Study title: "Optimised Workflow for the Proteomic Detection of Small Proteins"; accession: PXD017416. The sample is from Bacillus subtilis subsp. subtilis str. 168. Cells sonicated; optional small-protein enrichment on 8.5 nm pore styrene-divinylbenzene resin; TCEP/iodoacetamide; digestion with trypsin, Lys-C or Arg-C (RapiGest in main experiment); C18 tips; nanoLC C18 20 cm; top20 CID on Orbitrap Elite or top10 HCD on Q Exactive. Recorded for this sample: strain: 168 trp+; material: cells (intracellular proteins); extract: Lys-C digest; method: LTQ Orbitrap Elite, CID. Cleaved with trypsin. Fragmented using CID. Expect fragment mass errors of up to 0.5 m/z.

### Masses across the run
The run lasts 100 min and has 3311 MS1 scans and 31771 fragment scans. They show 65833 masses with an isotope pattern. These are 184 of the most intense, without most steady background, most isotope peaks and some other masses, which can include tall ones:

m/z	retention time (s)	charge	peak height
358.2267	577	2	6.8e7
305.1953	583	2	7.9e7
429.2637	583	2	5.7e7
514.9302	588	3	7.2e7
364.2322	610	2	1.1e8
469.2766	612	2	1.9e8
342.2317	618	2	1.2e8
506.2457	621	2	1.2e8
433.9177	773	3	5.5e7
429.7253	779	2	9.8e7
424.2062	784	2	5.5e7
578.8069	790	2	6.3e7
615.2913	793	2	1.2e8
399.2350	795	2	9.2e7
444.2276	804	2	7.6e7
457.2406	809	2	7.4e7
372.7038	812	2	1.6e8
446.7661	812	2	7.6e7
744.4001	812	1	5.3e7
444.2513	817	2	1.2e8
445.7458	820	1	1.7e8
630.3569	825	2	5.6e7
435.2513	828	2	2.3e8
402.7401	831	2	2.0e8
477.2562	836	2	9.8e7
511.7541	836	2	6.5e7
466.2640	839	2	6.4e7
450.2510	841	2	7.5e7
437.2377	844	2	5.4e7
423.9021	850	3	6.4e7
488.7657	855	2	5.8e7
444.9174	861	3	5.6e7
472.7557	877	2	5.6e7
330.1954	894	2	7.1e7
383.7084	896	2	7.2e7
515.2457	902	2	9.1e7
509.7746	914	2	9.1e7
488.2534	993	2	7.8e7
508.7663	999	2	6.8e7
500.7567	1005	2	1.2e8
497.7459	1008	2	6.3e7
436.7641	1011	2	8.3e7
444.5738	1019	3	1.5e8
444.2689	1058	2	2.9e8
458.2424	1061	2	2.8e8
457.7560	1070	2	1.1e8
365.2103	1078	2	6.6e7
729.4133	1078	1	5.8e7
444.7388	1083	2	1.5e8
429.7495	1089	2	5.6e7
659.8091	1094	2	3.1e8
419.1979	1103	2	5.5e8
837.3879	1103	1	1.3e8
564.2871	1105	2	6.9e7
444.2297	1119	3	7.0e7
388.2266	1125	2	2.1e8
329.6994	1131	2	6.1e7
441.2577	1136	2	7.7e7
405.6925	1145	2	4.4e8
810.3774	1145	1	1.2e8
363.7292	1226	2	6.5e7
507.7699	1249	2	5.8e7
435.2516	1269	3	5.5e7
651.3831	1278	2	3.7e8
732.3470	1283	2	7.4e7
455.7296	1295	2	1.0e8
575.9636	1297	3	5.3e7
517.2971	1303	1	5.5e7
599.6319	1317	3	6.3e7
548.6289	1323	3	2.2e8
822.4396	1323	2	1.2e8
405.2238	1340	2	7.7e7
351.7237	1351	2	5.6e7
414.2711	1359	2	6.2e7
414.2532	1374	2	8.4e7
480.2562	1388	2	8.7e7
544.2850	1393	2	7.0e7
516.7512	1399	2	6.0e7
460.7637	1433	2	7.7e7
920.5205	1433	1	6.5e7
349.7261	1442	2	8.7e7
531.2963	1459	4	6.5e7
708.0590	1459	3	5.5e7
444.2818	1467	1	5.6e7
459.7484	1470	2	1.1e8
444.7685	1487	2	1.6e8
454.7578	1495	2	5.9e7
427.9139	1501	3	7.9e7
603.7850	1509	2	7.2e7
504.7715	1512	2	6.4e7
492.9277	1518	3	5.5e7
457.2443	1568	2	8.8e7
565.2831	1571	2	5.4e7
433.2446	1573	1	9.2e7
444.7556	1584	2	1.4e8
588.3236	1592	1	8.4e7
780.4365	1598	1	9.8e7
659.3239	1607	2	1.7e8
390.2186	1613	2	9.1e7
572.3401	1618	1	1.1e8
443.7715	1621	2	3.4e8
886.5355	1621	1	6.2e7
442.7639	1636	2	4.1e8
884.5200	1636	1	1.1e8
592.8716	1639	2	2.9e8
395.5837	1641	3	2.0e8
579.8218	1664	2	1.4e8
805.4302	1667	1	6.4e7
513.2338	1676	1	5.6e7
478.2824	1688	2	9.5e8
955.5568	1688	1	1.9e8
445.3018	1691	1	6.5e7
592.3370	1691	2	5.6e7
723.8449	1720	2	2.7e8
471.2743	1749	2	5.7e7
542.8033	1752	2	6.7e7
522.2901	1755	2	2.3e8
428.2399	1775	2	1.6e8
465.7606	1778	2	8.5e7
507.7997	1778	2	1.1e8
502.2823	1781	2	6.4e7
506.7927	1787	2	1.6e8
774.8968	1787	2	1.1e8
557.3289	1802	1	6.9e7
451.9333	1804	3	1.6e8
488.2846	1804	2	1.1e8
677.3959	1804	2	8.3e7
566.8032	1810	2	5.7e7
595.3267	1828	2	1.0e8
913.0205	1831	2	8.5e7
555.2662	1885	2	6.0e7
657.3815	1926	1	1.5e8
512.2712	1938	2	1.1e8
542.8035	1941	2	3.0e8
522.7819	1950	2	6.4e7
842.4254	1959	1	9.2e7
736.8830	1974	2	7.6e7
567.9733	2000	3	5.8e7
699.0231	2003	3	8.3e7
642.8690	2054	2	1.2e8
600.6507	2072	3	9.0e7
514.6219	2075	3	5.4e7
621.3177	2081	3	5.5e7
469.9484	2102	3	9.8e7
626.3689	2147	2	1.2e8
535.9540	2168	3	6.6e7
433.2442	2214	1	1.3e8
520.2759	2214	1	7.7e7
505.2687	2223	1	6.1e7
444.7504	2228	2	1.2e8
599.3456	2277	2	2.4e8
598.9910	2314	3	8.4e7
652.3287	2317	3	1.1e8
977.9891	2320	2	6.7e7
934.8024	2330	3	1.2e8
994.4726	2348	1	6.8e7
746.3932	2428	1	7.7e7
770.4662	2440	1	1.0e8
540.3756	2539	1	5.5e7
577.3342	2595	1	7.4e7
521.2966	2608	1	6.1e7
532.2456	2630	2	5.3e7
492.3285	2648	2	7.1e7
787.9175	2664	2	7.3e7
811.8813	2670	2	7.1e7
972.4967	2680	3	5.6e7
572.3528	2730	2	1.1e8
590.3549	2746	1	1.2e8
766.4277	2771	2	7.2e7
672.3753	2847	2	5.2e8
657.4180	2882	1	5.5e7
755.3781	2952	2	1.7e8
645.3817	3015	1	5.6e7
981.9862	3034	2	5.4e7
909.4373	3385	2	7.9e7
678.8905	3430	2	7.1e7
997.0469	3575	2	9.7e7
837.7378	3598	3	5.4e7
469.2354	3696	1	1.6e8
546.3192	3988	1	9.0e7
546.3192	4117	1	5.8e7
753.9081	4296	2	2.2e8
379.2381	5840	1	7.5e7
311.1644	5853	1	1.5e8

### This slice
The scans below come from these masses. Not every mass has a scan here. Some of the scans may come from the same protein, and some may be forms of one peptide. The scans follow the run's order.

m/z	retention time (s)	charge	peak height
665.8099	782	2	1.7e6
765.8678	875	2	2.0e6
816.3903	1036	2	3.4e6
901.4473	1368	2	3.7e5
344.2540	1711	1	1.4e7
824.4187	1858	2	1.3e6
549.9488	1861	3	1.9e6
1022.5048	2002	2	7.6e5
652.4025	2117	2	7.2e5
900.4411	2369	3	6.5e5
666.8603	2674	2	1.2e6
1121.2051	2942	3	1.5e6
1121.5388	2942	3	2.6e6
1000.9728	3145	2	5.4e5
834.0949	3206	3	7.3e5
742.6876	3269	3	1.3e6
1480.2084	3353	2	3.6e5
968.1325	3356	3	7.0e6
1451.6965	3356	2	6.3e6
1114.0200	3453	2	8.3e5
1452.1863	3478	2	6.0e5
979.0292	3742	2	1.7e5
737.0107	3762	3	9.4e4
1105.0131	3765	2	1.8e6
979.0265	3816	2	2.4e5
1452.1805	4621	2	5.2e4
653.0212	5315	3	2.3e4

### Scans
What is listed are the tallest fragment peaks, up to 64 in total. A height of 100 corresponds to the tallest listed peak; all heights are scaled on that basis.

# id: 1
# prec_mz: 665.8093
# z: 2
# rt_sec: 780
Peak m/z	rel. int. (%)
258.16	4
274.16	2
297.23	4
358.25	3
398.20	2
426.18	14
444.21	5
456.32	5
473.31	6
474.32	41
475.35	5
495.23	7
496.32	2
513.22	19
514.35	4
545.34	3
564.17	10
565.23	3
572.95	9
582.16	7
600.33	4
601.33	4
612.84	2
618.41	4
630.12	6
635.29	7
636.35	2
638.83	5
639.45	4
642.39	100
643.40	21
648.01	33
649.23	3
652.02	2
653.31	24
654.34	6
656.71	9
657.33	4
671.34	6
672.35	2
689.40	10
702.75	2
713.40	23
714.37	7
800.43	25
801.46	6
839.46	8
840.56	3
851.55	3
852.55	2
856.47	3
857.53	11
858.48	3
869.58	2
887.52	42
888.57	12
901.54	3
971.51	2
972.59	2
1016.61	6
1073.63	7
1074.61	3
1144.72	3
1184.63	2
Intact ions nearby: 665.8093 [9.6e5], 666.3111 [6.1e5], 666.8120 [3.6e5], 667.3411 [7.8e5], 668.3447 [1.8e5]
Possible sequences: {"EGAGESSAPAPTEK": "99%"}
Identified fragments:
- y6, 642.39
- y9, 887.52
- y4, 474.32
- y8, 800.43
- y7, 713.40
- y6 iso1, 643.40
- b6-H2O, 513.22
- b5-H2O, 426.18
- y9 iso1, 888.57
- b10, 857.53
- b8, 689.40
- y12(2+), 572.95
- precursor-H2O(2+), 656.71
- b10-H2O, 839.46
- y11, 1073.63
- y7 iso1, 714.37
- y10, 1016.61
- b8-H2O, 671.34
- y8 iso1, 801.46
- y4 iso1, 475.35
- b5, 444.21
- y4-H2O, 456.32
- b4-H2O, 297.23
- b3, 258.16
- b7-H2O, 600.33
- b6-H2O iso1, 514.35
- b7, 618.41
- y12, 1144.72
- b10 iso1, 858.48
- y5, 545.34
- b10-H2O iso1, 840.56
- y11 iso1, 1074.61
- b8-H2O iso1, 672.35
- y9-H2O, 869.58

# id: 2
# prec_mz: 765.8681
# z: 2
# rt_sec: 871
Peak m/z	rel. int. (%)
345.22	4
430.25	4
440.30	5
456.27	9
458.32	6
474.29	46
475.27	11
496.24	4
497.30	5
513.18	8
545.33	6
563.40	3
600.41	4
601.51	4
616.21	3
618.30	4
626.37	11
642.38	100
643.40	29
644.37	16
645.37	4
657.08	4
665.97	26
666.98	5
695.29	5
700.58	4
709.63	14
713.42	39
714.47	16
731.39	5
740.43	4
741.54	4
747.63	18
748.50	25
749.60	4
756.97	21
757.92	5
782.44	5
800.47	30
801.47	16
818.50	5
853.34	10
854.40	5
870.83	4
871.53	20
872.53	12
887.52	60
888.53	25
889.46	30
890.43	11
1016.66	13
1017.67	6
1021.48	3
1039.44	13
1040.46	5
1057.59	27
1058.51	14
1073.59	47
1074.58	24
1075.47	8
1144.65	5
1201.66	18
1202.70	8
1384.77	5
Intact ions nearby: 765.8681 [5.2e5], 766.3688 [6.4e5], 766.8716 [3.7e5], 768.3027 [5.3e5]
Against scan 1, the neutral mass is about 200.12 Da heavier. The peaks in common include that scan's y5, y6, y7, y8, y9, y10, y11 and y12. Shifted by that mass: scan 1's b3 to 458.32 (b5 here), b5 to 644.37 (b7 here), b7 to 818.50 (b9 here), b8 to 889.46 (b10 here), b10 to 1057.59 (b12 here).
Possible sequences: {"ISEGAGESSAPAPTEK": "99%"}
Identified fragments:
- y6, 642.38
- y9, 887.52
- y11, 1073.59
- y4, 474.29
- y7, 713.42
- b10, 889.46
- y8, 800.47
- y6 iso1, 643.40
- b12, 1057.59
- y14(2+), 665.97
- y9 iso1, 888.53
- y11 iso1, 1074.58
- precursor-H2O(2+), 756.97
- b10-H2O, 871.53
- y13, 1201.66
- y7 iso1, 714.47
- y8 iso1, 801.47
- b7, 644.37
- y15(2+), 709.63
- b12 iso1, 1058.51
- b12-H2O, 1039.44
- y10, 1016.66
- b10-H2O iso1, 872.53
- b10 iso1, 890.43
- y4 iso1, 475.27
- b7-H2O, 626.37
- y4-H2O, 456.27
- y13 iso1, 1202.70
- b5, 458.32
- y10 iso1, 1017.67
- y5, 545.33
- b15, 1384.77
- b9, 818.50
- y12, 1144.65
- b8, 731.39
- y8-H2O, 782.44
- b6-H2O, 497.30
- b5-H2O, 440.30
- b12-H2O iso1, 1040.46
- a5, 430.25
- b7 iso1, 645.37
- y13(2+), 601.51

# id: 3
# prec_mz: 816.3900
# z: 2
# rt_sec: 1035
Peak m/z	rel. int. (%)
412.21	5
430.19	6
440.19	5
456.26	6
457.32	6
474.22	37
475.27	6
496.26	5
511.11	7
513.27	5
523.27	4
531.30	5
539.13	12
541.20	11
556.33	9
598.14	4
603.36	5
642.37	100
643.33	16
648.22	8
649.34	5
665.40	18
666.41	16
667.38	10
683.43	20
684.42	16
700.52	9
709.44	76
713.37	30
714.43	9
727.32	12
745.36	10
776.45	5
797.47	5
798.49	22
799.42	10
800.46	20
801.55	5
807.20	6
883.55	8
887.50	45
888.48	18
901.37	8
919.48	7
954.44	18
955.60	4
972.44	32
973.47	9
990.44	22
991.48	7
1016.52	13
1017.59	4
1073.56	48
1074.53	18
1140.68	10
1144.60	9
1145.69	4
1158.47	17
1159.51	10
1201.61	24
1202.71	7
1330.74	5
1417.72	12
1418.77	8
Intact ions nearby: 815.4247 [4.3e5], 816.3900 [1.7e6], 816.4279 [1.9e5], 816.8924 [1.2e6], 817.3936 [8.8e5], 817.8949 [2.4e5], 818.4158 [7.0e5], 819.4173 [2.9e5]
Against scan 2, this peptide measures about 101.04 Da heavier. The peaks in common include scan 2's y7, y8, y9, y10, y11, y12, y13 and y15(2+). Shifted by that mass: scan 2's b7 to 745.36 (b8 here), b9 to 919.48 (b10 here), b10 to 990.44 (b11 here), b12 to 1158.47 (b13 here).
Possible sequences: {"TISEGAGESSAPAPTEK": "99%"}
Identified fragments:
- y6, 642.37
- y15(2+), 709.44
- y11, 1073.56
- y9, 887.50
- y4, 474.22
- b11-H2O, 972.44
- y7, 713.37
- y13, 1201.61
- b11, 990.44
- y8, 800.46
- y11 iso1, 1074.53
- y9 iso1, 888.48
- b13, 1158.47
- y6 iso1, 643.33
- y10, 1016.52
- b8-H2O, 727.32
- y15, 1417.72
- b6-H2O, 541.20
- b13 iso1, 1159.51
- b8, 745.36
- b11-H2O iso1, 973.47
- y12, 1144.60
- y15-H2O(2+), 700.52
- y7 iso1, 714.43
- b10-H2O, 901.37
- y15 iso1, 1418.77
- y13 iso1, 1202.71
- b11 iso1, 991.48
- b10, 919.48
- y4-H2O, 456.26
- y4 iso1, 475.27
- y14, 1330.74
- a6, 531.30
- y8 iso1, 801.55
- y10 iso1, 1017.59
- y12 iso1, 1145.69

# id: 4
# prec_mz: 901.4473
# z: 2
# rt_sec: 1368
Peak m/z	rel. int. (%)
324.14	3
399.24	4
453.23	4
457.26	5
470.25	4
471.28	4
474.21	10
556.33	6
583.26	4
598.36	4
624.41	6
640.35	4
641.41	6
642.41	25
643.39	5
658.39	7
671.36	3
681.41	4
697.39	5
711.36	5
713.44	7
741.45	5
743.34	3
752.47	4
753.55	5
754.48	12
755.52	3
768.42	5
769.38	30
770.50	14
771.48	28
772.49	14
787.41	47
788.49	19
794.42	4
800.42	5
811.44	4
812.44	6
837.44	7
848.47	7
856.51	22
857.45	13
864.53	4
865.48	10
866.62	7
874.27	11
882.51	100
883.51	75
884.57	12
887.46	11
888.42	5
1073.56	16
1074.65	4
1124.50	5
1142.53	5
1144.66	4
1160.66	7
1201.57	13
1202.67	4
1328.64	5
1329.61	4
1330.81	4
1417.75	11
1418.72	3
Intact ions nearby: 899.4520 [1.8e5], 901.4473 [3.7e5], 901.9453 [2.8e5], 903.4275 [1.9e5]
Relative to scan 3, this peptide measures about 170.11 Da heavier. Recurring here: scan 3's y6, y7, y8, y9, y11, y12, y13 and y15. Shifted by that mass: scan 3's b11 to 1160.66 (b13 here), b13 to 1328.64 (b15 here).
Possible sequences: {"IGTISEGAGESSAPAPTEK": "99%"}
Identified fragments:
- y6, 642.41
- y11, 1073.56
- y13, 1201.57
- y15, 1417.75
- y9, 887.46
- y4, 474.21
- y7, 713.44
- b7, 658.39
- b13, 1160.66
- y6-H2O, 624.41
- b13-H2O, 1142.53
- y8, 800.42
- y4-NH3, 457.26
- b15, 1328.64
- y6 iso1, 643.39
- b8-H2O, 711.36
- b9-H2O, 768.42
- y9 iso1, 888.42
- y11 iso1, 1074.65
- y13 iso1, 1202.67
- b15 iso1, 1329.61
- b6-H2O, 583.26
- b7-H2O, 640.35
- y12, 1144.66
- y15 iso1, 1418.72

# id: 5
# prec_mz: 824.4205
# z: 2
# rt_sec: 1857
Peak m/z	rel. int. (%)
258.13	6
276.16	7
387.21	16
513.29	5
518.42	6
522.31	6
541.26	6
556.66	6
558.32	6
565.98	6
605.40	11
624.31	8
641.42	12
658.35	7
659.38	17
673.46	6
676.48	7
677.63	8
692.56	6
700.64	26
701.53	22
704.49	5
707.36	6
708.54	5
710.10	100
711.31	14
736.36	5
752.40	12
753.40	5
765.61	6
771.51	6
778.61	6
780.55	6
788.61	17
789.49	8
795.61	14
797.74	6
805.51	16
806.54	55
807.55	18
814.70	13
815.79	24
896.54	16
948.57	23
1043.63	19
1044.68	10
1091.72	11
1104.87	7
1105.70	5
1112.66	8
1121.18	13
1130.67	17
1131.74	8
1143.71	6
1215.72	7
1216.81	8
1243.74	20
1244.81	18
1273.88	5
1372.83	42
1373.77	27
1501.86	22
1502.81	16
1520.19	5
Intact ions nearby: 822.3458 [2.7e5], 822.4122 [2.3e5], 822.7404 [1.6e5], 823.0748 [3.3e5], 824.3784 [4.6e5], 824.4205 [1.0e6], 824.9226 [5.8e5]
Possible sequences: {"NDQSVRPVFSIEEK": "99%"}
Identified fragments:
- y12(2+), 710.10
- b12, 1372.83
- b12 iso1, 1373.77
- precursor-H2O(2+), 815.79
- y8, 948.57
- b13, 1501.86
- b11, 1243.74
- b9, 1043.63
- b11 iso1, 1244.81
- b10, 1130.67
- b8, 896.54
- b13 iso1, 1502.81
- y3-H2O, 387.21
- y6, 752.40
- y5, 605.40
- b9 iso1, 1044.68
- b10 iso1, 1131.74
- b10-H2O, 1112.66
- a11, 1215.72
- y2, 276.16
- b7-NH3, 780.55
- y4, 518.42
- b10(2+), 565.98
- y6 iso1, 753.40
- y11-NH3, 1273.88

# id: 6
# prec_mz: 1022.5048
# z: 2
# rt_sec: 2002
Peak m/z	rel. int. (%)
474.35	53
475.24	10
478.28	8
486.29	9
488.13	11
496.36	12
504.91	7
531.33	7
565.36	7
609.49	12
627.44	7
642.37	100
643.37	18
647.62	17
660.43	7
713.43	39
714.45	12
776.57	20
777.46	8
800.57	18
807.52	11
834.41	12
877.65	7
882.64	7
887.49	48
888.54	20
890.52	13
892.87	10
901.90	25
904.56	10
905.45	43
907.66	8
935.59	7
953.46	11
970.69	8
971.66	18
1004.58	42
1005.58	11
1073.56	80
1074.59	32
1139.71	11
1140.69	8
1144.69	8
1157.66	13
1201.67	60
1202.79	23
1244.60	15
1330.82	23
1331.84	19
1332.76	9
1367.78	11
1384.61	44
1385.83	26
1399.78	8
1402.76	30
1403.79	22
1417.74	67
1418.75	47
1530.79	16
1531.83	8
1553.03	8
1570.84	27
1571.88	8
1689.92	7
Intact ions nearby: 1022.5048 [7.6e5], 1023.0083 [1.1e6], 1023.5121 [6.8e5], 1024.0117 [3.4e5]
Relative to scan 4, this peptide measures about 242.12 Da heavier. Shared peaks include that scan's y6, y7, y8, y9, y11, y12, y13 and y15. Shifted by that mass: that scan's b13 to 1402.76 (b15 here), b15 to 1570.84 (b17 here).
Possible sequences: {"EIIGTISEGAGESSAPAPTEK": "99%"}
Identified fragments:
- y6, 642.37
- y11, 1073.56
- y15, 1417.74
- y13, 1201.67
- y4, 474.35
- y9, 887.49
- y15 iso1, 1418.75
- y7, 713.43
- y11 iso1, 1074.59
- b15, 1402.76
- b17, 1570.84
- y14, 1330.82
- y13 iso1, 1202.79
- b15 iso1, 1403.79
- y9 iso1, 888.54
- y14 iso1, 1331.84
- y6 iso1, 643.37
- y8, 800.57
- b10, 971.66
- y16, 1530.79
- b13, 1244.60
- b12, 1157.66
- b5-H2O, 496.36
- b6-H2O, 609.49
- b7, 714.45
- y17-H2O(2+), 807.52
- b12-H2O, 1139.71
- y4 iso1, 475.24
- a5, 486.29
- y16 iso1, 1531.83
- y12, 1144.69
- b17 iso1, 1571.88
- y15-H2O, 1399.78
- b12-H2O iso1, 1140.69
- b6, 627.44
- b9-H2O, 882.64

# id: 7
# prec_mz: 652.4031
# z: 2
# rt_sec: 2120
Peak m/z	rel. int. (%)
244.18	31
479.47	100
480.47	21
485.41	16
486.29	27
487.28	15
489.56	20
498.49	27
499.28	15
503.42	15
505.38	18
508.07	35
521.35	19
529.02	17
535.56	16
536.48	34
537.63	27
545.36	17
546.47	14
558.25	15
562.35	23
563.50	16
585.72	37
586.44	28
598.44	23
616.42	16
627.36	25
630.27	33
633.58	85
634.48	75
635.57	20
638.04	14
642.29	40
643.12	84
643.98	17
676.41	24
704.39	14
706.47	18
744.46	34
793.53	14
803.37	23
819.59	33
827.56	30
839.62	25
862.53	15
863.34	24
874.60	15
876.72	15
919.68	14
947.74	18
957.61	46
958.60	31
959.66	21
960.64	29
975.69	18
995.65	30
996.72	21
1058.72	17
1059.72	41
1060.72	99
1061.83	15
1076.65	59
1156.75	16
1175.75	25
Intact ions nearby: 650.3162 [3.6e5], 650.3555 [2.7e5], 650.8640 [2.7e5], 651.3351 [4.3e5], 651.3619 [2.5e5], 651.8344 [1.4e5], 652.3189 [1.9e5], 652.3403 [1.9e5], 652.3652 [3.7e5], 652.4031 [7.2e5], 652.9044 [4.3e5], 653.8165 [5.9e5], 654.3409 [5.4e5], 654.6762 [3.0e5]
Possible sequences: {"KVTGVLSYVIPK": "99%"}
Identified fragments:
- b10, 1060.72
- precursor-H2O(2+), 643.12
- y10, 1076.65
- y7, 819.59
- y2, 244.18
- y11, 1175.75
- b6, 598.44
- y9, 975.69
- y6, 706.47
- b9, 947.74
- y10-H2O, 1058.72
- b5, 485.41
- b10 iso1, 1061.83

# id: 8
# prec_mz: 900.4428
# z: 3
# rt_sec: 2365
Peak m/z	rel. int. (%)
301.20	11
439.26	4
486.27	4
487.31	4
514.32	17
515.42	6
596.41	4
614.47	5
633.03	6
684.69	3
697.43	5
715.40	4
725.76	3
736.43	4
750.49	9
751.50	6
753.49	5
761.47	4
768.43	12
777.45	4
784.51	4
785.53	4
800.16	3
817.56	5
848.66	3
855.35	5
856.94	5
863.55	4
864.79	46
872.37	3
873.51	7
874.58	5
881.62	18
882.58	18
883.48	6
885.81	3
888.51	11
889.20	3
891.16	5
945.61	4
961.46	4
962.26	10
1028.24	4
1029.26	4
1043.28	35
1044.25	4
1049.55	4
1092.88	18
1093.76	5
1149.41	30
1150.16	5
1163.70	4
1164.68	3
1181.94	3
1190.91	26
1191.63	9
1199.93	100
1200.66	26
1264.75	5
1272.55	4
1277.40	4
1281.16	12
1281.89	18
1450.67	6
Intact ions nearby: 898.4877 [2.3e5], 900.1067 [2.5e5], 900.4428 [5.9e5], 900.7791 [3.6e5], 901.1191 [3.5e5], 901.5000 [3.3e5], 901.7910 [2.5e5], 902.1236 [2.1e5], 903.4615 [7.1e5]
Possible sequences: {"HYTLVYNPFLADTNSSNTEERVK via the M+1 peak": "99%"}
Identified fragments:
- y21(2+), 1199.93
- y18(2+), 1043.28
- y20(2+) or b20(2+), 1149.41
- y21-H2O(2+), 1190.91
- y19(2+), 1092.88
- y4-NH3, 514.32
- b13(2+), 768.43
- y22(2+), 1281.16
- b2, 301.20
- b7-H2O, 873.51
- y13, 1450.67
- y11(2+), 633.03
- b5, 614.47
- y11, 1264.75
- y8-NH3, 945.61
- y9, 1049.55
- b5-H2O, 596.41
- y6, 761.47
- b6, 777.45
- y10, 1163.70

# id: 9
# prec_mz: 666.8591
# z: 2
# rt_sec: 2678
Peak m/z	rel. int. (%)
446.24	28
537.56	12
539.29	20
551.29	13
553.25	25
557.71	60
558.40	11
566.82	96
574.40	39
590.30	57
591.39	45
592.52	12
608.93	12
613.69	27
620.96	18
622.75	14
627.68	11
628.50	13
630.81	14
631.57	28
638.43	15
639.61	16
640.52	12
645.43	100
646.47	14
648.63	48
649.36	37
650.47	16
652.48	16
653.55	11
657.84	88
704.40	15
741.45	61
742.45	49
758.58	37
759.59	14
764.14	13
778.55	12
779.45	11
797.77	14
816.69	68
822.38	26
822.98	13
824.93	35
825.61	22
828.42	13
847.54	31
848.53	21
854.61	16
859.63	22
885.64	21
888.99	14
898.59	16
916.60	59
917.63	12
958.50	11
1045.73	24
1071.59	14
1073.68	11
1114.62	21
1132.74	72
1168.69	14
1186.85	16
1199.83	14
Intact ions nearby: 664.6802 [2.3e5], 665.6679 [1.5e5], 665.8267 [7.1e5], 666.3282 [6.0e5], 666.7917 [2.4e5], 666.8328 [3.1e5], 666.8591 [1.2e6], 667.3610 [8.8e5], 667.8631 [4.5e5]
Possible sequences: {"SISEGTIAQWLK": "99%"}
Identified fragments:
- y5, 645.43
- y10(2+), 566.82
- precursor-H2O(2+), 657.84
- y10, 1132.74
- b8-H2O, 741.45
- y8, 916.60
- y4, 574.40
- y6, 758.58
- y3 or a5, 446.24
- y9, 1045.73
- y7, 859.63
- y8-H2O, 898.59
- y5 iso1, 646.47
- y6 iso1, 759.59
- b11-H2O, 1168.69
- y8 iso1, 917.63
- b10, 1073.68

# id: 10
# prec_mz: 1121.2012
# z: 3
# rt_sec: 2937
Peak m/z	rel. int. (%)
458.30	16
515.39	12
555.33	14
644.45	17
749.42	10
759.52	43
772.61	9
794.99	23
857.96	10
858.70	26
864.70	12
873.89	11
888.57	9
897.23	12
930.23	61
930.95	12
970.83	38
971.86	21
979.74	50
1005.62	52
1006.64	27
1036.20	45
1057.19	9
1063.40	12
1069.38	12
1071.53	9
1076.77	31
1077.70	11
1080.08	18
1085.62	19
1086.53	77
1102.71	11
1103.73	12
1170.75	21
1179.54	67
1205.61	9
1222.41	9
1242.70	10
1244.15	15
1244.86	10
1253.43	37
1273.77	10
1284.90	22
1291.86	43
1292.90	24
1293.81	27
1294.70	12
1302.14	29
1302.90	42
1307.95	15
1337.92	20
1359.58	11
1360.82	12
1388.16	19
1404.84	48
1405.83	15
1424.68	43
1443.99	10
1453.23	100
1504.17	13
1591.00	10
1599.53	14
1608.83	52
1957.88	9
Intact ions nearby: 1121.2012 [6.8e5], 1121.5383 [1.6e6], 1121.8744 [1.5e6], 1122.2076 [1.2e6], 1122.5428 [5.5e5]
Possible sequences: {"SAIANAEHNYEMDANNLVISQAFVDEGPTLK": "90%"}
Identified fragments:
- b22(2+), 1179.54
- b17(2+), 930.23
- y9, 1005.62
- b18(2+), 979.74
- y13, 1404.84
- b19(2+), 1036.20
- y7, 759.52
- y12, 1291.86
- b18-H2O(2+), 970.83
- y10, 1076.77
- b24(2+), 1302.14
- y9 iso1, 1006.64
- y8, 858.70
- y12 iso1, 1292.90
- y23(2+), 1284.90
- y6, 644.45
- y4, 458.30
- y13 iso1, 1405.83
- b30-H2O(2+), 1599.53
- y14, 1504.17
- y5, 515.39
- b16-H2O(2+), 864.70
- b25(2+), 1359.58
- y10 iso1, 1077.70
- y12-H2O, 1273.77
- b27-H2O(2+), 1443.99
- b10, 1071.53
- b18, 1957.88

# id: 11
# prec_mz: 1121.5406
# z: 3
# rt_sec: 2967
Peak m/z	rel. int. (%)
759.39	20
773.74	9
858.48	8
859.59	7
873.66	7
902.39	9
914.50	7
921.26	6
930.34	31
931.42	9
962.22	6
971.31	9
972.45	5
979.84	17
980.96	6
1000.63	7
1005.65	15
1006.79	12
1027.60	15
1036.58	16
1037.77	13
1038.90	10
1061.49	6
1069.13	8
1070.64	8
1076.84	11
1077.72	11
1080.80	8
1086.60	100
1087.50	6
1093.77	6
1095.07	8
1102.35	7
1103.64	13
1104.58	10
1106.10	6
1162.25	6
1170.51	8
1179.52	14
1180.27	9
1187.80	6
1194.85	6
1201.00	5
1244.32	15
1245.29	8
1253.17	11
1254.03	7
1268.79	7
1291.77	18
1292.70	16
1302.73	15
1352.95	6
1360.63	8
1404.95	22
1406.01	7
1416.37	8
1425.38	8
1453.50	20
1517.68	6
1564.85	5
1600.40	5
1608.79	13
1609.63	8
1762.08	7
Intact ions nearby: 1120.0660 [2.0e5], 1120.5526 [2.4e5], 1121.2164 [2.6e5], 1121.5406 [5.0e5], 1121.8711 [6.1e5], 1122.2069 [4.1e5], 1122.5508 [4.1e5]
Possible sequences: {"SAIANAEHNYEMDAN[Deamidated]NLVISQAFVDEGPTLK": "30%", "SAIANAEHNYEMDANN[Deamidated]LVISQAFVDEGPTLK": "30%", "SAIAN[Deamidated]AEHNYEMDANNLVISQAFVDEGPTLK": "15%", "SAIANAEHN[Deamidated]YEMDANNLVISQAFVDEGPTLK": "10%"}
Identified fragments (best match):
- y30-H2O(3+), 1086.60
- b17(2+), 930.34
- y13, 1404.95
- b27(2+), 1453.50
- y7 or b14(2+), 759.39
- y12, 1291.77
- y12 iso1, 1292.70
- b19(2+), 1036.58
- b24(2+), 1302.73
- y9, 1005.65
- b23-H2O(2+), 1244.32
- b19-H2O(2+), 1027.60
- b22(2+), 1179.52
- b30(2+), 1608.79
- b23(2+), 1253.17
- y10, 1076.84
- b18-H2O(2+), 971.31
- y29(3+), 1069.13
- y8, 858.48
- y13 iso1, 1406.01
- b14, 1517.68

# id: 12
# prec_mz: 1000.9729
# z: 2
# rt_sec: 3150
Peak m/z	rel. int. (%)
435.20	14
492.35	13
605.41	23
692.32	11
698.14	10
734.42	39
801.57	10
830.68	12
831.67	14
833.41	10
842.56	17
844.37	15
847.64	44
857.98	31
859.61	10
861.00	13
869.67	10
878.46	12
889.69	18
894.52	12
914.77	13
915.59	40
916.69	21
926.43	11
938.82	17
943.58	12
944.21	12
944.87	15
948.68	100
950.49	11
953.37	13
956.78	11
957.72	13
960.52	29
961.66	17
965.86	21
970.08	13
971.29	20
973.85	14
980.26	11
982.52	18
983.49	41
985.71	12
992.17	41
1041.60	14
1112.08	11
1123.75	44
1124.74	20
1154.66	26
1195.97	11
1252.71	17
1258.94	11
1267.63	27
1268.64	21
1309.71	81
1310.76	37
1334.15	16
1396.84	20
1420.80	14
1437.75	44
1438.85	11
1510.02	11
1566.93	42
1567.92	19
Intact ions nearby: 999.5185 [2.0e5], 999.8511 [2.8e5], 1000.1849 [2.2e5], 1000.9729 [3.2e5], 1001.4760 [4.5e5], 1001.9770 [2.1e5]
Possible sequences: {"GDYVEQGEYLLELETDK": "99%"}
Identified fragments:
- y11, 1309.71
- y7, 847.64
- y12, 1437.75
- y9, 1123.75
- y13, 1566.93
- precursor-H2O(2+), 992.17
- y6, 734.42
- y11 iso1, 1310.76
- y8, 960.52
- b11, 1267.63
- b10, 1154.66
- y5, 605.41
- b11 iso1, 1268.64
- b12, 1396.84
- y9 iso1, 1124.74
- y13 iso1, 1567.92
- y8 iso1, 961.66
- y10, 1252.71
- b4, 435.20
- y12-NH3, 1420.80
- b9, 1041.60
- y4, 492.35
- y8-NH3, 943.58
- b8, 878.46
- y12 iso1, 1438.85
- b6, 692.32
- y14(2+), 833.41

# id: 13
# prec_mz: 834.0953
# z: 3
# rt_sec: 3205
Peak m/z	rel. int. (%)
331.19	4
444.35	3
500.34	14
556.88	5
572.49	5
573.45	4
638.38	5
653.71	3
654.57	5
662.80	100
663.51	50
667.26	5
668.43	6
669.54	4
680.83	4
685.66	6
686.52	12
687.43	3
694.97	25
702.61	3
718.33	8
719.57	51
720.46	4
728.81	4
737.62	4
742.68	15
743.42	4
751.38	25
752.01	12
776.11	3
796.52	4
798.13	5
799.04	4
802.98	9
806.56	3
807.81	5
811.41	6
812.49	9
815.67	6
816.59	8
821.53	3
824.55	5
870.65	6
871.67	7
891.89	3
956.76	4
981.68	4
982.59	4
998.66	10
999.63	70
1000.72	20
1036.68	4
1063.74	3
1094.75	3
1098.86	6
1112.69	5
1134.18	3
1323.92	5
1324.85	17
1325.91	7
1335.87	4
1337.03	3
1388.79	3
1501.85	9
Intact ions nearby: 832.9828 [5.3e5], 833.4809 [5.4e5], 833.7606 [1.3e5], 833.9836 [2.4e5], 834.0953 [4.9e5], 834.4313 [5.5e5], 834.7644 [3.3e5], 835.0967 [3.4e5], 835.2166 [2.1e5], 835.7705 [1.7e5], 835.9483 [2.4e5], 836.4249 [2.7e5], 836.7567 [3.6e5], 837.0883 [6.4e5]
Possible sequences: {"QADELRFNEDGLIPAIVQDAASK": "90%"}
Identified fragments:
- y10, 999.63
- b12(2+), 694.97
- b13(2+), 751.38
- y10 iso1, 1000.72
- b13-H2O(2+), 742.68
- y10(2+), 500.34
- b13, 1501.85
- y7, 718.33
- b20(2+), 1098.86
- y11(2+), 556.88
- b11(2+), 638.38
- y11, 1112.69
- y10-NH3, 982.59
- y10-H2O, 981.68
- b21(2+), 1134.18
- b12, 1388.79
- b4, 444.35

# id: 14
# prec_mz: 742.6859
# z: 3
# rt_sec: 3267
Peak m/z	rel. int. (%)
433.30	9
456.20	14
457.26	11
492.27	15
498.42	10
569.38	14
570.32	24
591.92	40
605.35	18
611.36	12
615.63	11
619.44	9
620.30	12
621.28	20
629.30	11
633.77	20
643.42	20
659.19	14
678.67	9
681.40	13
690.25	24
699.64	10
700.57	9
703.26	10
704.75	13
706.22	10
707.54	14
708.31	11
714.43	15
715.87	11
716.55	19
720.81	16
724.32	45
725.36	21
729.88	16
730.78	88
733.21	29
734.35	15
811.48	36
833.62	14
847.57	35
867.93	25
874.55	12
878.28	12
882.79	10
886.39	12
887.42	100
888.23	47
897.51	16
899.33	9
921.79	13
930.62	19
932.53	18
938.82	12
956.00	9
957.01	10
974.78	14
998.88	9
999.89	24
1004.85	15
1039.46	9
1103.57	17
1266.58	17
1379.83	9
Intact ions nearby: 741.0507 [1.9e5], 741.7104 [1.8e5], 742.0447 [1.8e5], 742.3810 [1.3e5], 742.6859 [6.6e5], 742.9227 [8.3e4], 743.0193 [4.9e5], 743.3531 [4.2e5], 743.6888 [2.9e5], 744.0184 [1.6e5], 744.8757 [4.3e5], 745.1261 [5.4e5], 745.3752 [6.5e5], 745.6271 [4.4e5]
Compared with scan 12, this peptide measures about 225.10 Da heavier. Recurring here: scan 12's y4, y5, y7 and y14(2+). Moved by the same mass: scan 12's b8 to 1103.57 (b10 here), b9 to 1266.58 (b11 here), b10 to 1379.83 (b12 here).
Possible sequences: {"QPGDYVEQGEYLLELETDK": "90%"}
Identified fragments:
- b14(2+), 811.48
- y7, 847.57
- b15(2+), 867.93
- b11(2+), 633.77
- b6-NH3, 643.42
- b16(2+), 932.53
- y5, 605.35
- b10, 1103.57
- b11, 1266.58
- y4, 492.27
- y14(2+), 833.62
- b12, 1379.83

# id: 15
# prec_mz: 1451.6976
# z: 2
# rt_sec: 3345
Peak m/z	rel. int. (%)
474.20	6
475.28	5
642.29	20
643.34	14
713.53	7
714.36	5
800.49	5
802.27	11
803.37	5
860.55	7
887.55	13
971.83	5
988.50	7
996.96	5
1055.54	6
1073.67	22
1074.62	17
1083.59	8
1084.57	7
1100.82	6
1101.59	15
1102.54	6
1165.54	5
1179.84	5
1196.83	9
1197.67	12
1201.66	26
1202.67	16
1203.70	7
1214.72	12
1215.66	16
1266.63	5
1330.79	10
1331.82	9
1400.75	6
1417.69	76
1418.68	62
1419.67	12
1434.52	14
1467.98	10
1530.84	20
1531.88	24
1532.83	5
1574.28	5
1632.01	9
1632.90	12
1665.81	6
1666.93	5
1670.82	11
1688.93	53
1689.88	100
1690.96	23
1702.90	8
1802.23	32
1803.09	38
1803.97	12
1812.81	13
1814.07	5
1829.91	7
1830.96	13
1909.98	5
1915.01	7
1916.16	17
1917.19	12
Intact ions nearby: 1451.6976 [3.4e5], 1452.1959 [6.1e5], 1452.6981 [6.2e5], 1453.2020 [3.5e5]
Relative to scan 6, this peptide measures about 858.39 Da heavier. Shared peaks include that scan's y7, y8, y9, y11, y13, y14, y15 and y16. Shifted by that mass: that scan's b10 to 1829.91 (b19 here).
Possible sequences: {"DSGDTVQVGEIIGTISEGAGESSAPAPTEK": "99%"}
Identified fragments:
- y15, 1417.69
- y15 iso1, 1418.68
- y18, 1688.93
- y13, 1201.66
- y16 iso1, 1531.88
- y11, 1073.67
- y6, 642.29
- y16, 1530.84
- y11 iso1, 1074.62
- y13 iso1, 1202.67
- b11, 1101.59
- y9, 887.55
- b12-NH3, 1197.67
- b12, 1214.72
- y18-H2O, 1670.82
- y14, 1330.79
- y17, 1632.01
- y14 iso1, 1331.82
- b11-H2O, 1083.59
- y20, 1915.01
- b19, 1829.91
- y7, 713.53
- b10, 988.50
- y23(2+), 1100.82
- b11 iso1, 1102.54
- y11-H2O, 1055.54
- y15-NH3, 1400.75
- y8, 800.49

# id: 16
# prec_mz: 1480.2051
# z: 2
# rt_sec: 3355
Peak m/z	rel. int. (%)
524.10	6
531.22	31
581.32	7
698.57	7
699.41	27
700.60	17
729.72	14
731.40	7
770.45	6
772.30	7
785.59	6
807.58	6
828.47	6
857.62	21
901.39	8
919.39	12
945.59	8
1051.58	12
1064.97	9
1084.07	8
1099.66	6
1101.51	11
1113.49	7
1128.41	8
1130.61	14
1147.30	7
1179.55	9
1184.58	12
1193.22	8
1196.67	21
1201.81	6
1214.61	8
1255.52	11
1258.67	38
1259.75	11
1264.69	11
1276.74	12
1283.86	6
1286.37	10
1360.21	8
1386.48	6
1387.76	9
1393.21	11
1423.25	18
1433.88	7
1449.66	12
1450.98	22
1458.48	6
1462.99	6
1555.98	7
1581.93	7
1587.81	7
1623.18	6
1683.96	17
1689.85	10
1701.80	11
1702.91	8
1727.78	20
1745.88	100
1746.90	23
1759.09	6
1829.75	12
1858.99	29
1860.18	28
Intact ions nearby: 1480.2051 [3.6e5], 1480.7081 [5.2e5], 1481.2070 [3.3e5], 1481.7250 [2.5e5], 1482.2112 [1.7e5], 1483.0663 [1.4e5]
Possible sequences: {"DSGDTVQVGEIIGTISEGAGESSAPAPTE[Carbamidomethyl]K": "35%"}
Identified fragments:
- y18, 1745.88
- y13, 1258.67
- y4, 531.22
- y19, 1858.99
- y19 iso1, 1860.18
- y6, 699.41
- y18 iso1, 1746.90
- y8, 857.62
- b12-H2O, 1196.67
- y18-H2O, 1727.78
- y11, 1130.61
- y12-NH3, 1184.58
- y13 iso1, 1259.75
- b17, 1701.80
- b11, 1101.51
- y14, 1387.76
- y24(2+), 1193.22
- b17 iso1, 1702.91
- b12, 1214.61
- y16, 1587.81
- y11-NH3, 1113.49
- y7, 770.45
- y12, 1201.81
- b18, 1759.09

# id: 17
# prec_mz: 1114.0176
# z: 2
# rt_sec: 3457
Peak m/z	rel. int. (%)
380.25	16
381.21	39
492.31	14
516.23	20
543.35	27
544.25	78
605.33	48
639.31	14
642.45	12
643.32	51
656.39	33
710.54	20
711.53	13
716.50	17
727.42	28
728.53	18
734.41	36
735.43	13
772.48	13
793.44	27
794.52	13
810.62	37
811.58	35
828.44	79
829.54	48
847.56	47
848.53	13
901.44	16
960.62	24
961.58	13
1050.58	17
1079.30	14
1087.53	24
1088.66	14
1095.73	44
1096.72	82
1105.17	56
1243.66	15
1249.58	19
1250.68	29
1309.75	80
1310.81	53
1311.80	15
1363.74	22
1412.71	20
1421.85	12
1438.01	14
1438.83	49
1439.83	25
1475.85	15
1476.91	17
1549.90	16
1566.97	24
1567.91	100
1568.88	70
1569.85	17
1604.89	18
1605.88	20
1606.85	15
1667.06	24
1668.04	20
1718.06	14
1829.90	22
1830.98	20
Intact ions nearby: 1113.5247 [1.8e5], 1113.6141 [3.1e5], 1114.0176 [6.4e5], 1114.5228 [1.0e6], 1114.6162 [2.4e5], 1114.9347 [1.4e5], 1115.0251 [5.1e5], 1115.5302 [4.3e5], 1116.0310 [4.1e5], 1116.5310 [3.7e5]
Compared with scan 14, this peptide measures about 0.98 Da heavier. The peaks in common include that scan's y4, y5 and y7.
Possible sequences: {"QPGDYVEQ[Deamidated]GEYLLELETDK": "98%"}
Identified fragments:
- y13, 1567.91
- y11, 1309.75
- b5-NH3, 544.25
- y13 iso1, 1568.88
- precursor-H2O(2+), 1105.17
- y11 iso1, 1310.81
- b6-NH3, 643.32
- y12, 1438.83
- y5, 605.33
- y7, 847.56
- b4-NH3, 381.21
- y6, 734.41
- b5-H2O, 543.35
- y12 iso1, 1439.83
- b10-NH3, 1087.53
- y8, 960.62
- y15, 1829.90
- b12-NH3, 1363.74
- b14-NH3, 1605.88
- y15 iso1, 1830.98
- b11-H2O, 1249.58
- b14-H2O, 1604.89
- y6-H2O, 716.50
- y13-H2O, 1549.90
- b4-H2O, 380.25
- b8-NH3, 901.44
- b14-NH3 iso1, 1606.85
- b13-H2O, 1475.85
- y4, 492.31
- b10-NH3 iso1, 1088.66
- y8 iso1, 961.58
- y6 iso1, 735.43
- b7-NH3, 772.48
- y7 iso1, 848.53
- b6-H2O, 642.45
- y12-NH3, 1421.85

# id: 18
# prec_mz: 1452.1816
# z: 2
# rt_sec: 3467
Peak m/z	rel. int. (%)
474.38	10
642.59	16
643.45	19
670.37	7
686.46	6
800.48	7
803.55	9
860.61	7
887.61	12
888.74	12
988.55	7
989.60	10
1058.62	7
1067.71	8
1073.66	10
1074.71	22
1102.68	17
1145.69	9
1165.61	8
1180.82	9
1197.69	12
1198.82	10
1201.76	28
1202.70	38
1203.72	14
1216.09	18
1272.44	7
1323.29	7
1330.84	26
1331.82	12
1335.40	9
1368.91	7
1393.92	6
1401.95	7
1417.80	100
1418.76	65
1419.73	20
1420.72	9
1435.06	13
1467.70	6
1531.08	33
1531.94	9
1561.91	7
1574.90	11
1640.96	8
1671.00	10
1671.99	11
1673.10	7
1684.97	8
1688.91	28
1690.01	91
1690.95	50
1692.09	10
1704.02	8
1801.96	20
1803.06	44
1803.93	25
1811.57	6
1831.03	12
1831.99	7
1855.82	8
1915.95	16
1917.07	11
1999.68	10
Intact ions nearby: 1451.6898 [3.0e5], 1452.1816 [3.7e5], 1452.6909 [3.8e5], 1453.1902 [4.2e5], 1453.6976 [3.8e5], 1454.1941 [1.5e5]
Compared with scan 15, this peptide measures about 0.97 Da heavier. Shared peaks include scan 15's y8, y9, y11, y13, y14, y15, y16 and y18.
Possible sequences: {"DSGDTVQ[Deamidated]VGEIIGTISEGAGESSAPAPTEK": "85%"}
Identified fragments:
- y15, 1417.80
- y15 iso1, 1418.76
- a19, 1803.06
- y16, 1531.08
- y18, 1688.91
- y13, 1201.76
- y14, 1330.84
- a11, 1074.71
- y19, 1801.96
- b11, 1102.68
- y6, 642.59
- b19, 1831.03
- b12-H2O, 1197.69
- y9, 887.61
- y14 iso1, 1331.82
- y18-H2O iso1, 1671.99
- y4, 474.38
- b10, 989.60
- y11, 1073.66
- y18-H2O, 1671.00
- b12-H2O iso1, 1198.82
- y16 iso1, 1531.94
- b8, 803.55
- b17-H2O, 1684.97
- b9, 860.61
- y8, 800.48
- b19 iso1, 1831.99
- b7-H2O, 686.46

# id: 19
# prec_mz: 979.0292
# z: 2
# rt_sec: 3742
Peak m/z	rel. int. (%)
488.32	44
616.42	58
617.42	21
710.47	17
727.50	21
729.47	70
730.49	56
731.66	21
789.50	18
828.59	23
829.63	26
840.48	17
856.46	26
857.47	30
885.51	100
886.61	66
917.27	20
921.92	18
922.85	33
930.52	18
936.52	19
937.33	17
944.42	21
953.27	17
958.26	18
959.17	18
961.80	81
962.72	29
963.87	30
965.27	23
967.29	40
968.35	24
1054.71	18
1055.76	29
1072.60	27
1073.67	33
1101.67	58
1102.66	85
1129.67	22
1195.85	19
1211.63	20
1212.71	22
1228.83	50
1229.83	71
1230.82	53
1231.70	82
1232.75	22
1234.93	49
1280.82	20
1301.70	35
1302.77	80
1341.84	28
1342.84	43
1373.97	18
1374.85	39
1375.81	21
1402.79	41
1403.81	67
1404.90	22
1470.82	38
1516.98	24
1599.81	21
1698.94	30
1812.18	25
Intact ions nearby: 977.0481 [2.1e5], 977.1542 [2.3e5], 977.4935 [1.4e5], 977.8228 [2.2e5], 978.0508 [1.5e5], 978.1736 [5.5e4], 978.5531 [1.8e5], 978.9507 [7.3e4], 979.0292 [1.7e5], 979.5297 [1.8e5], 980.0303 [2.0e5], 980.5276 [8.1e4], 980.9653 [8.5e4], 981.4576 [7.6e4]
Possible sequences: {"VNVELTAEESGVLQEVLK": "99%"}
Identified fragments:
- y8, 885.51
- y6, 729.47
- y8 iso1, 886.61
- y10, 1101.67
- y5, 616.42
- y4, 488.32
- y13, 1402.79
- y12, 1301.70
- b13, 1341.84
- b10, 1072.60
- b8, 856.46
- y7, 828.59
- b11, 1129.67
- y11-H2O, 1212.71
- y5 iso1, 617.42
- b7, 727.50
- b12-NH3, 1211.63
- b7-NH3, 710.47

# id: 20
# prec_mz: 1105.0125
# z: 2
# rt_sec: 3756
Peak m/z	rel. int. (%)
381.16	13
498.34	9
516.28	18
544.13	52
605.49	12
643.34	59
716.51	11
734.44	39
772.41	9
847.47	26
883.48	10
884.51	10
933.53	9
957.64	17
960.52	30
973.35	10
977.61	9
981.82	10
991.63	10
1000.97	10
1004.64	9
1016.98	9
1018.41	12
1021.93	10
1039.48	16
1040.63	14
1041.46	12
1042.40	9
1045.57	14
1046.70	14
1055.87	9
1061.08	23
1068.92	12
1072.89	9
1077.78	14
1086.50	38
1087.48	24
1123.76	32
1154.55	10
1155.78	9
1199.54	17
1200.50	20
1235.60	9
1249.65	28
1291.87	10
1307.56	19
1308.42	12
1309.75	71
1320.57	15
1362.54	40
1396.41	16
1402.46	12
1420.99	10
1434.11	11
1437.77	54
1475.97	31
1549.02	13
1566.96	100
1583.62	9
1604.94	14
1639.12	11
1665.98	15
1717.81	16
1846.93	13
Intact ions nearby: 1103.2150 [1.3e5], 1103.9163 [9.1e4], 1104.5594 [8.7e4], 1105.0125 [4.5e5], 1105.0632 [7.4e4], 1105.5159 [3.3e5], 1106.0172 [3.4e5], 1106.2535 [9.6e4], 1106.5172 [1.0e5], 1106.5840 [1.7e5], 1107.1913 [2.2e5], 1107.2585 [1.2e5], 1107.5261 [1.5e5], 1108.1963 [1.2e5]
Against scan 14, the neutral mass is about 17.03 Da lighter. Recurring here: scan 14's y5 and y7. Moved by the same mass: that scan's b10 to 1086.50, b11 to 1249.65, b12 to 1362.54.
Possible sequences: {"[Gln->pyro-Glu]-QPGDYVEQGEYLLELETDK": "99%"}
Identified fragments:
- y13, 1566.96
- y11, 1309.75
- b6, 643.34
- y12, 1437.77
- b5, 544.13
- b12, 1362.54
- y6, 734.44
- b10, 1086.50
- y9, 1123.76
- b13, 1475.97
- y8, 960.52
- b11, 1249.65
- y7, 847.47
- b10 iso1, 1087.48
- a5, 516.28
- b9, 957.64
- b15, 1717.81
- y14, 1665.98
- b14, 1604.94
- b16, 1846.93
- b4, 381.16
- y5, 605.49
- y6-H2O, 716.51
- b8-NH3, 883.48
- y17(2+), 1000.97
- b7, 772.41
- y10-NH3, 1235.60

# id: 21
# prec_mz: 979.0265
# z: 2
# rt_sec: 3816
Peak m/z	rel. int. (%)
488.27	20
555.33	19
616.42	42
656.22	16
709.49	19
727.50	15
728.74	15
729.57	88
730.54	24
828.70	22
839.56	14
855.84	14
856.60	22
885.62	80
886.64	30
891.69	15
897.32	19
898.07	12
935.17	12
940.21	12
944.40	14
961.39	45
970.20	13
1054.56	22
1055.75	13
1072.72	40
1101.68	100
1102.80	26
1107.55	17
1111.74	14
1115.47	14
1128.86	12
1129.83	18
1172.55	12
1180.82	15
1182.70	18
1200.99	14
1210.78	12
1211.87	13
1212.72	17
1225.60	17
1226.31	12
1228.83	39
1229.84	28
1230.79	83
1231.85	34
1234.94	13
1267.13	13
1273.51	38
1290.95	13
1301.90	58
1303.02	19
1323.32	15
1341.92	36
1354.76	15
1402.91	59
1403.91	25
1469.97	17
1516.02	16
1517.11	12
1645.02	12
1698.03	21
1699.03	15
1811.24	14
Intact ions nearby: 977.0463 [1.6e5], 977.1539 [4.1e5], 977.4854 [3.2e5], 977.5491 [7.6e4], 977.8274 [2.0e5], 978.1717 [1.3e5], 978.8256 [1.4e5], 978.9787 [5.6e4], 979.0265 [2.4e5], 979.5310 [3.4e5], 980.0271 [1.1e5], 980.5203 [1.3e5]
The same precursor as scan 19. The peaks in common include that scan's y4, y5, y6, y7, y8, y10, y12 and y13.
Possible sequences: {"VNVELTAEESGVLQEVLK": "99%"}
Identified fragments:
- y10, 1101.68
- y6, 729.57
- y11, 1230.79
- y8, 885.62
- y13, 1402.91
- y12, 1301.90
- y5, 616.42
- b10, 1072.72
- b12, 1228.83
- b13, 1341.92
- y11 iso1, 1231.85
- y8 iso1, 886.64
- b12 iso1, 1229.84
- y10 iso1, 1102.80
- y13 iso1, 1403.91
- y6 iso1, 730.54
- b8, 856.60
- y7, 828.70
- b10-H2O, 1054.56
- b16, 1698.03
- y4, 488.27
- b7-H2O, 709.49
- y12 iso1, 1303.02
- b5, 555.33
- b11, 1129.83
- y11-H2O, 1212.72
- b14, 1469.97
- y14, 1516.02
- b16 iso1, 1699.03
- b7, 727.50
- b11-H2O, 1111.74
- b8-NH3, 839.56
- b17, 1811.24
- precursor-H2O(2+), 970.20
- b12-NH3, 1211.87
- b10-H2O iso1, 1055.75
- y14 iso1, 1517.11
- b12-H2O, 1210.78
- y15, 1645.02

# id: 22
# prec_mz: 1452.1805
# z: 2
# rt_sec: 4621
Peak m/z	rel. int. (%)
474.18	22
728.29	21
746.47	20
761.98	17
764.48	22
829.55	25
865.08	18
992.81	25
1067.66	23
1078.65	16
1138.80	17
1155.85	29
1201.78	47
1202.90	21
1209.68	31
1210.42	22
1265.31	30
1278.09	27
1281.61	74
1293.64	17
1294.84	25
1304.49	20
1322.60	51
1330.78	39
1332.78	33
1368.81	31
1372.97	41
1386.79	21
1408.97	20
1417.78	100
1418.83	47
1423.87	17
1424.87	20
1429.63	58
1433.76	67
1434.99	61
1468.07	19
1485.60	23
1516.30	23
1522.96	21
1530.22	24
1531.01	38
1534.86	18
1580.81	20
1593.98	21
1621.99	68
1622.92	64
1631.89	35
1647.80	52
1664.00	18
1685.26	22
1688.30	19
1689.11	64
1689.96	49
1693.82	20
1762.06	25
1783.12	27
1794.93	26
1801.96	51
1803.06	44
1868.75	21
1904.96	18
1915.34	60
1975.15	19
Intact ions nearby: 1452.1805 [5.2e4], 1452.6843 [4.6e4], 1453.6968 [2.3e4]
Possible sequences: {"DSGDTVQVGEIIGTISEGAGESSAPAPTEK via the M+1 peak": "65%"}
Identified fragments:
- y15, 1417.78
- y18, 1689.11
- y20, 1915.34
- y27(2+), 1322.60
- y19, 1801.96
- y18 iso1, 1689.96
- y13, 1201.78
- y15 iso1, 1418.83
- y19 iso1, 1803.06
- b14, 1372.97
- y14, 1330.78
- y16, 1531.01
- y17, 1631.89
- y24-H2O(2+), 1155.85
- y13 iso1, 1202.90

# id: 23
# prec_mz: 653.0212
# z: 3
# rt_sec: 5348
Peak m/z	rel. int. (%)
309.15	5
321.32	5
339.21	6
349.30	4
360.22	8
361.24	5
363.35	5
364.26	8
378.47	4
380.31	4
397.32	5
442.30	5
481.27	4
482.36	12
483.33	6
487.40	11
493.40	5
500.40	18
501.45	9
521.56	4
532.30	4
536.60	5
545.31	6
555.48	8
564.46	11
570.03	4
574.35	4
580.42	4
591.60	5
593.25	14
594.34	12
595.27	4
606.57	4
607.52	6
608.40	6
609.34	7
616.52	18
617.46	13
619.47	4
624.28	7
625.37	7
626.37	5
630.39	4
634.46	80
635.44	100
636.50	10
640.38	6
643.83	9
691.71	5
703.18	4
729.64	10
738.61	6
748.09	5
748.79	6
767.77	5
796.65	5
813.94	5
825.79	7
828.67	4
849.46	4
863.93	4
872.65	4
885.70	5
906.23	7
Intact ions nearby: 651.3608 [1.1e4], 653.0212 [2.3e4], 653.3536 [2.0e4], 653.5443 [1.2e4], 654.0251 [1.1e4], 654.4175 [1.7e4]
The same neutral mass as scan 19, at another charge, but 27 min later. Shared peaks include scan 19's y5, y6, y7 and y8.
Possible sequences: {"VNVELTAEESGVLQEVLK": "90%"}
Identified fragments:
- y5, 616.52
- y6, 729.64
- b5, 555.48
- y8, 885.70
- b4, 442.30
- y7, 828.67

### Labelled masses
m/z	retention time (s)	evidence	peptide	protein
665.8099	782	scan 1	EGAGESSAPAPTEK	odhB
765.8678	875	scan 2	ISEGAGESSAPAPTEK	odhB
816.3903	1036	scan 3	TISEGAGESSAPAPTEK	odhB
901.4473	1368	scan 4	IGTISEGAGESSAPAPTEK	odhB
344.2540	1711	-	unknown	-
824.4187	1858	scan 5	NDQSVRPVFSIEEK	yjhA
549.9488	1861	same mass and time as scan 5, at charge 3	NDQSVRPVFSIEEK	yjhA
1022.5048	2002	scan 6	EIIGTISEGAGESSAPAPTEK	odhB
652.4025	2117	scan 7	KVTGVLSYVIPK	yjhA
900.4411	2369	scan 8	HYTLVYNPFLADTNSSNTEERVK via the M+1 peak	yjhA
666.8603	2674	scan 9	SISEGTIAQWLK	odhB
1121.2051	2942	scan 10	SAIANAEHNYEMDANNLVISQAFVDEGPTLK	rplV
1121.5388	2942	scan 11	SAIANAEHNYEMDAN[Deamidated]NLVISQAFVDEGPTLK (site uncertain)	rplV
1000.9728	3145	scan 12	GDYVEQGEYLLELETDK	odhB
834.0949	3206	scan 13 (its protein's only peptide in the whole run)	QADELRFNEDGLIPAIVQDAASK	hisI (rests on one peptide)
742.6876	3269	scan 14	QPGDYVEQGEYLLELETDK	odhB
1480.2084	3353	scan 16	DSGDTVQVGEIIGTISEGAGESSAPAPTE[Carbamidomethyl]K (only a guess)	odhB, if the peptide is right
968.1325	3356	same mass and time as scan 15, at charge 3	DSGDTVQVGEIIGTISEGAGESSAPAPTEK	odhB
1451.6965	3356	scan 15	DSGDTVQVGEIIGTISEGAGESSAPAPTEK	odhB
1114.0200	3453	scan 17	QPGDYVEQ[Deamidated]GEYLLELETDK	odhB
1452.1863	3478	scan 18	DSGDTVQ[Deamidated]VGEIIGTISEGAGESSAPAPTEK	odhB
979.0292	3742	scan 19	VNVELTAEESGVLQEVLK	odhB
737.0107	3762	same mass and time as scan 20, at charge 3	[Gln->pyro-Glu]-QPGDYVEQGEYLLELETDK	odhB
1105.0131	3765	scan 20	[Gln->pyro-Glu]-QPGDYVEQGEYLLELETDK	odhB
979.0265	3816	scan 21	VNVELTAEESGVLQEVLK	odhB
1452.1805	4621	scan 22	DSGDTVQVGEIIGTISEGAGESSAPAPTEK via the M+1 peak (uncertain)	odhB, if the peptide is right
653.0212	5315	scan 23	VNVELTAEESGVLQEVLK	odhB

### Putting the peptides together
- Scans 1, 2, 3, 4, 6, 9, 12, 14, 15, 17, 18, 19, 20, 21 and 23: 10 peptides of Dihydrolipoyllysine-residue succinyltransferase component of 2-oxoglutarate dehydrogenase complex (odhB, P16263). These scans cover residues 12-90 of its 417 residues. Scans 16 and 22 may belong here too.
- Scans 5, 7 and 8: 3 peptides of Uncharacterized lipoprotein YjhA (yjhA, O34725). These scans cover residues 138-151, 165-176 and 181-203 of its 213 residues.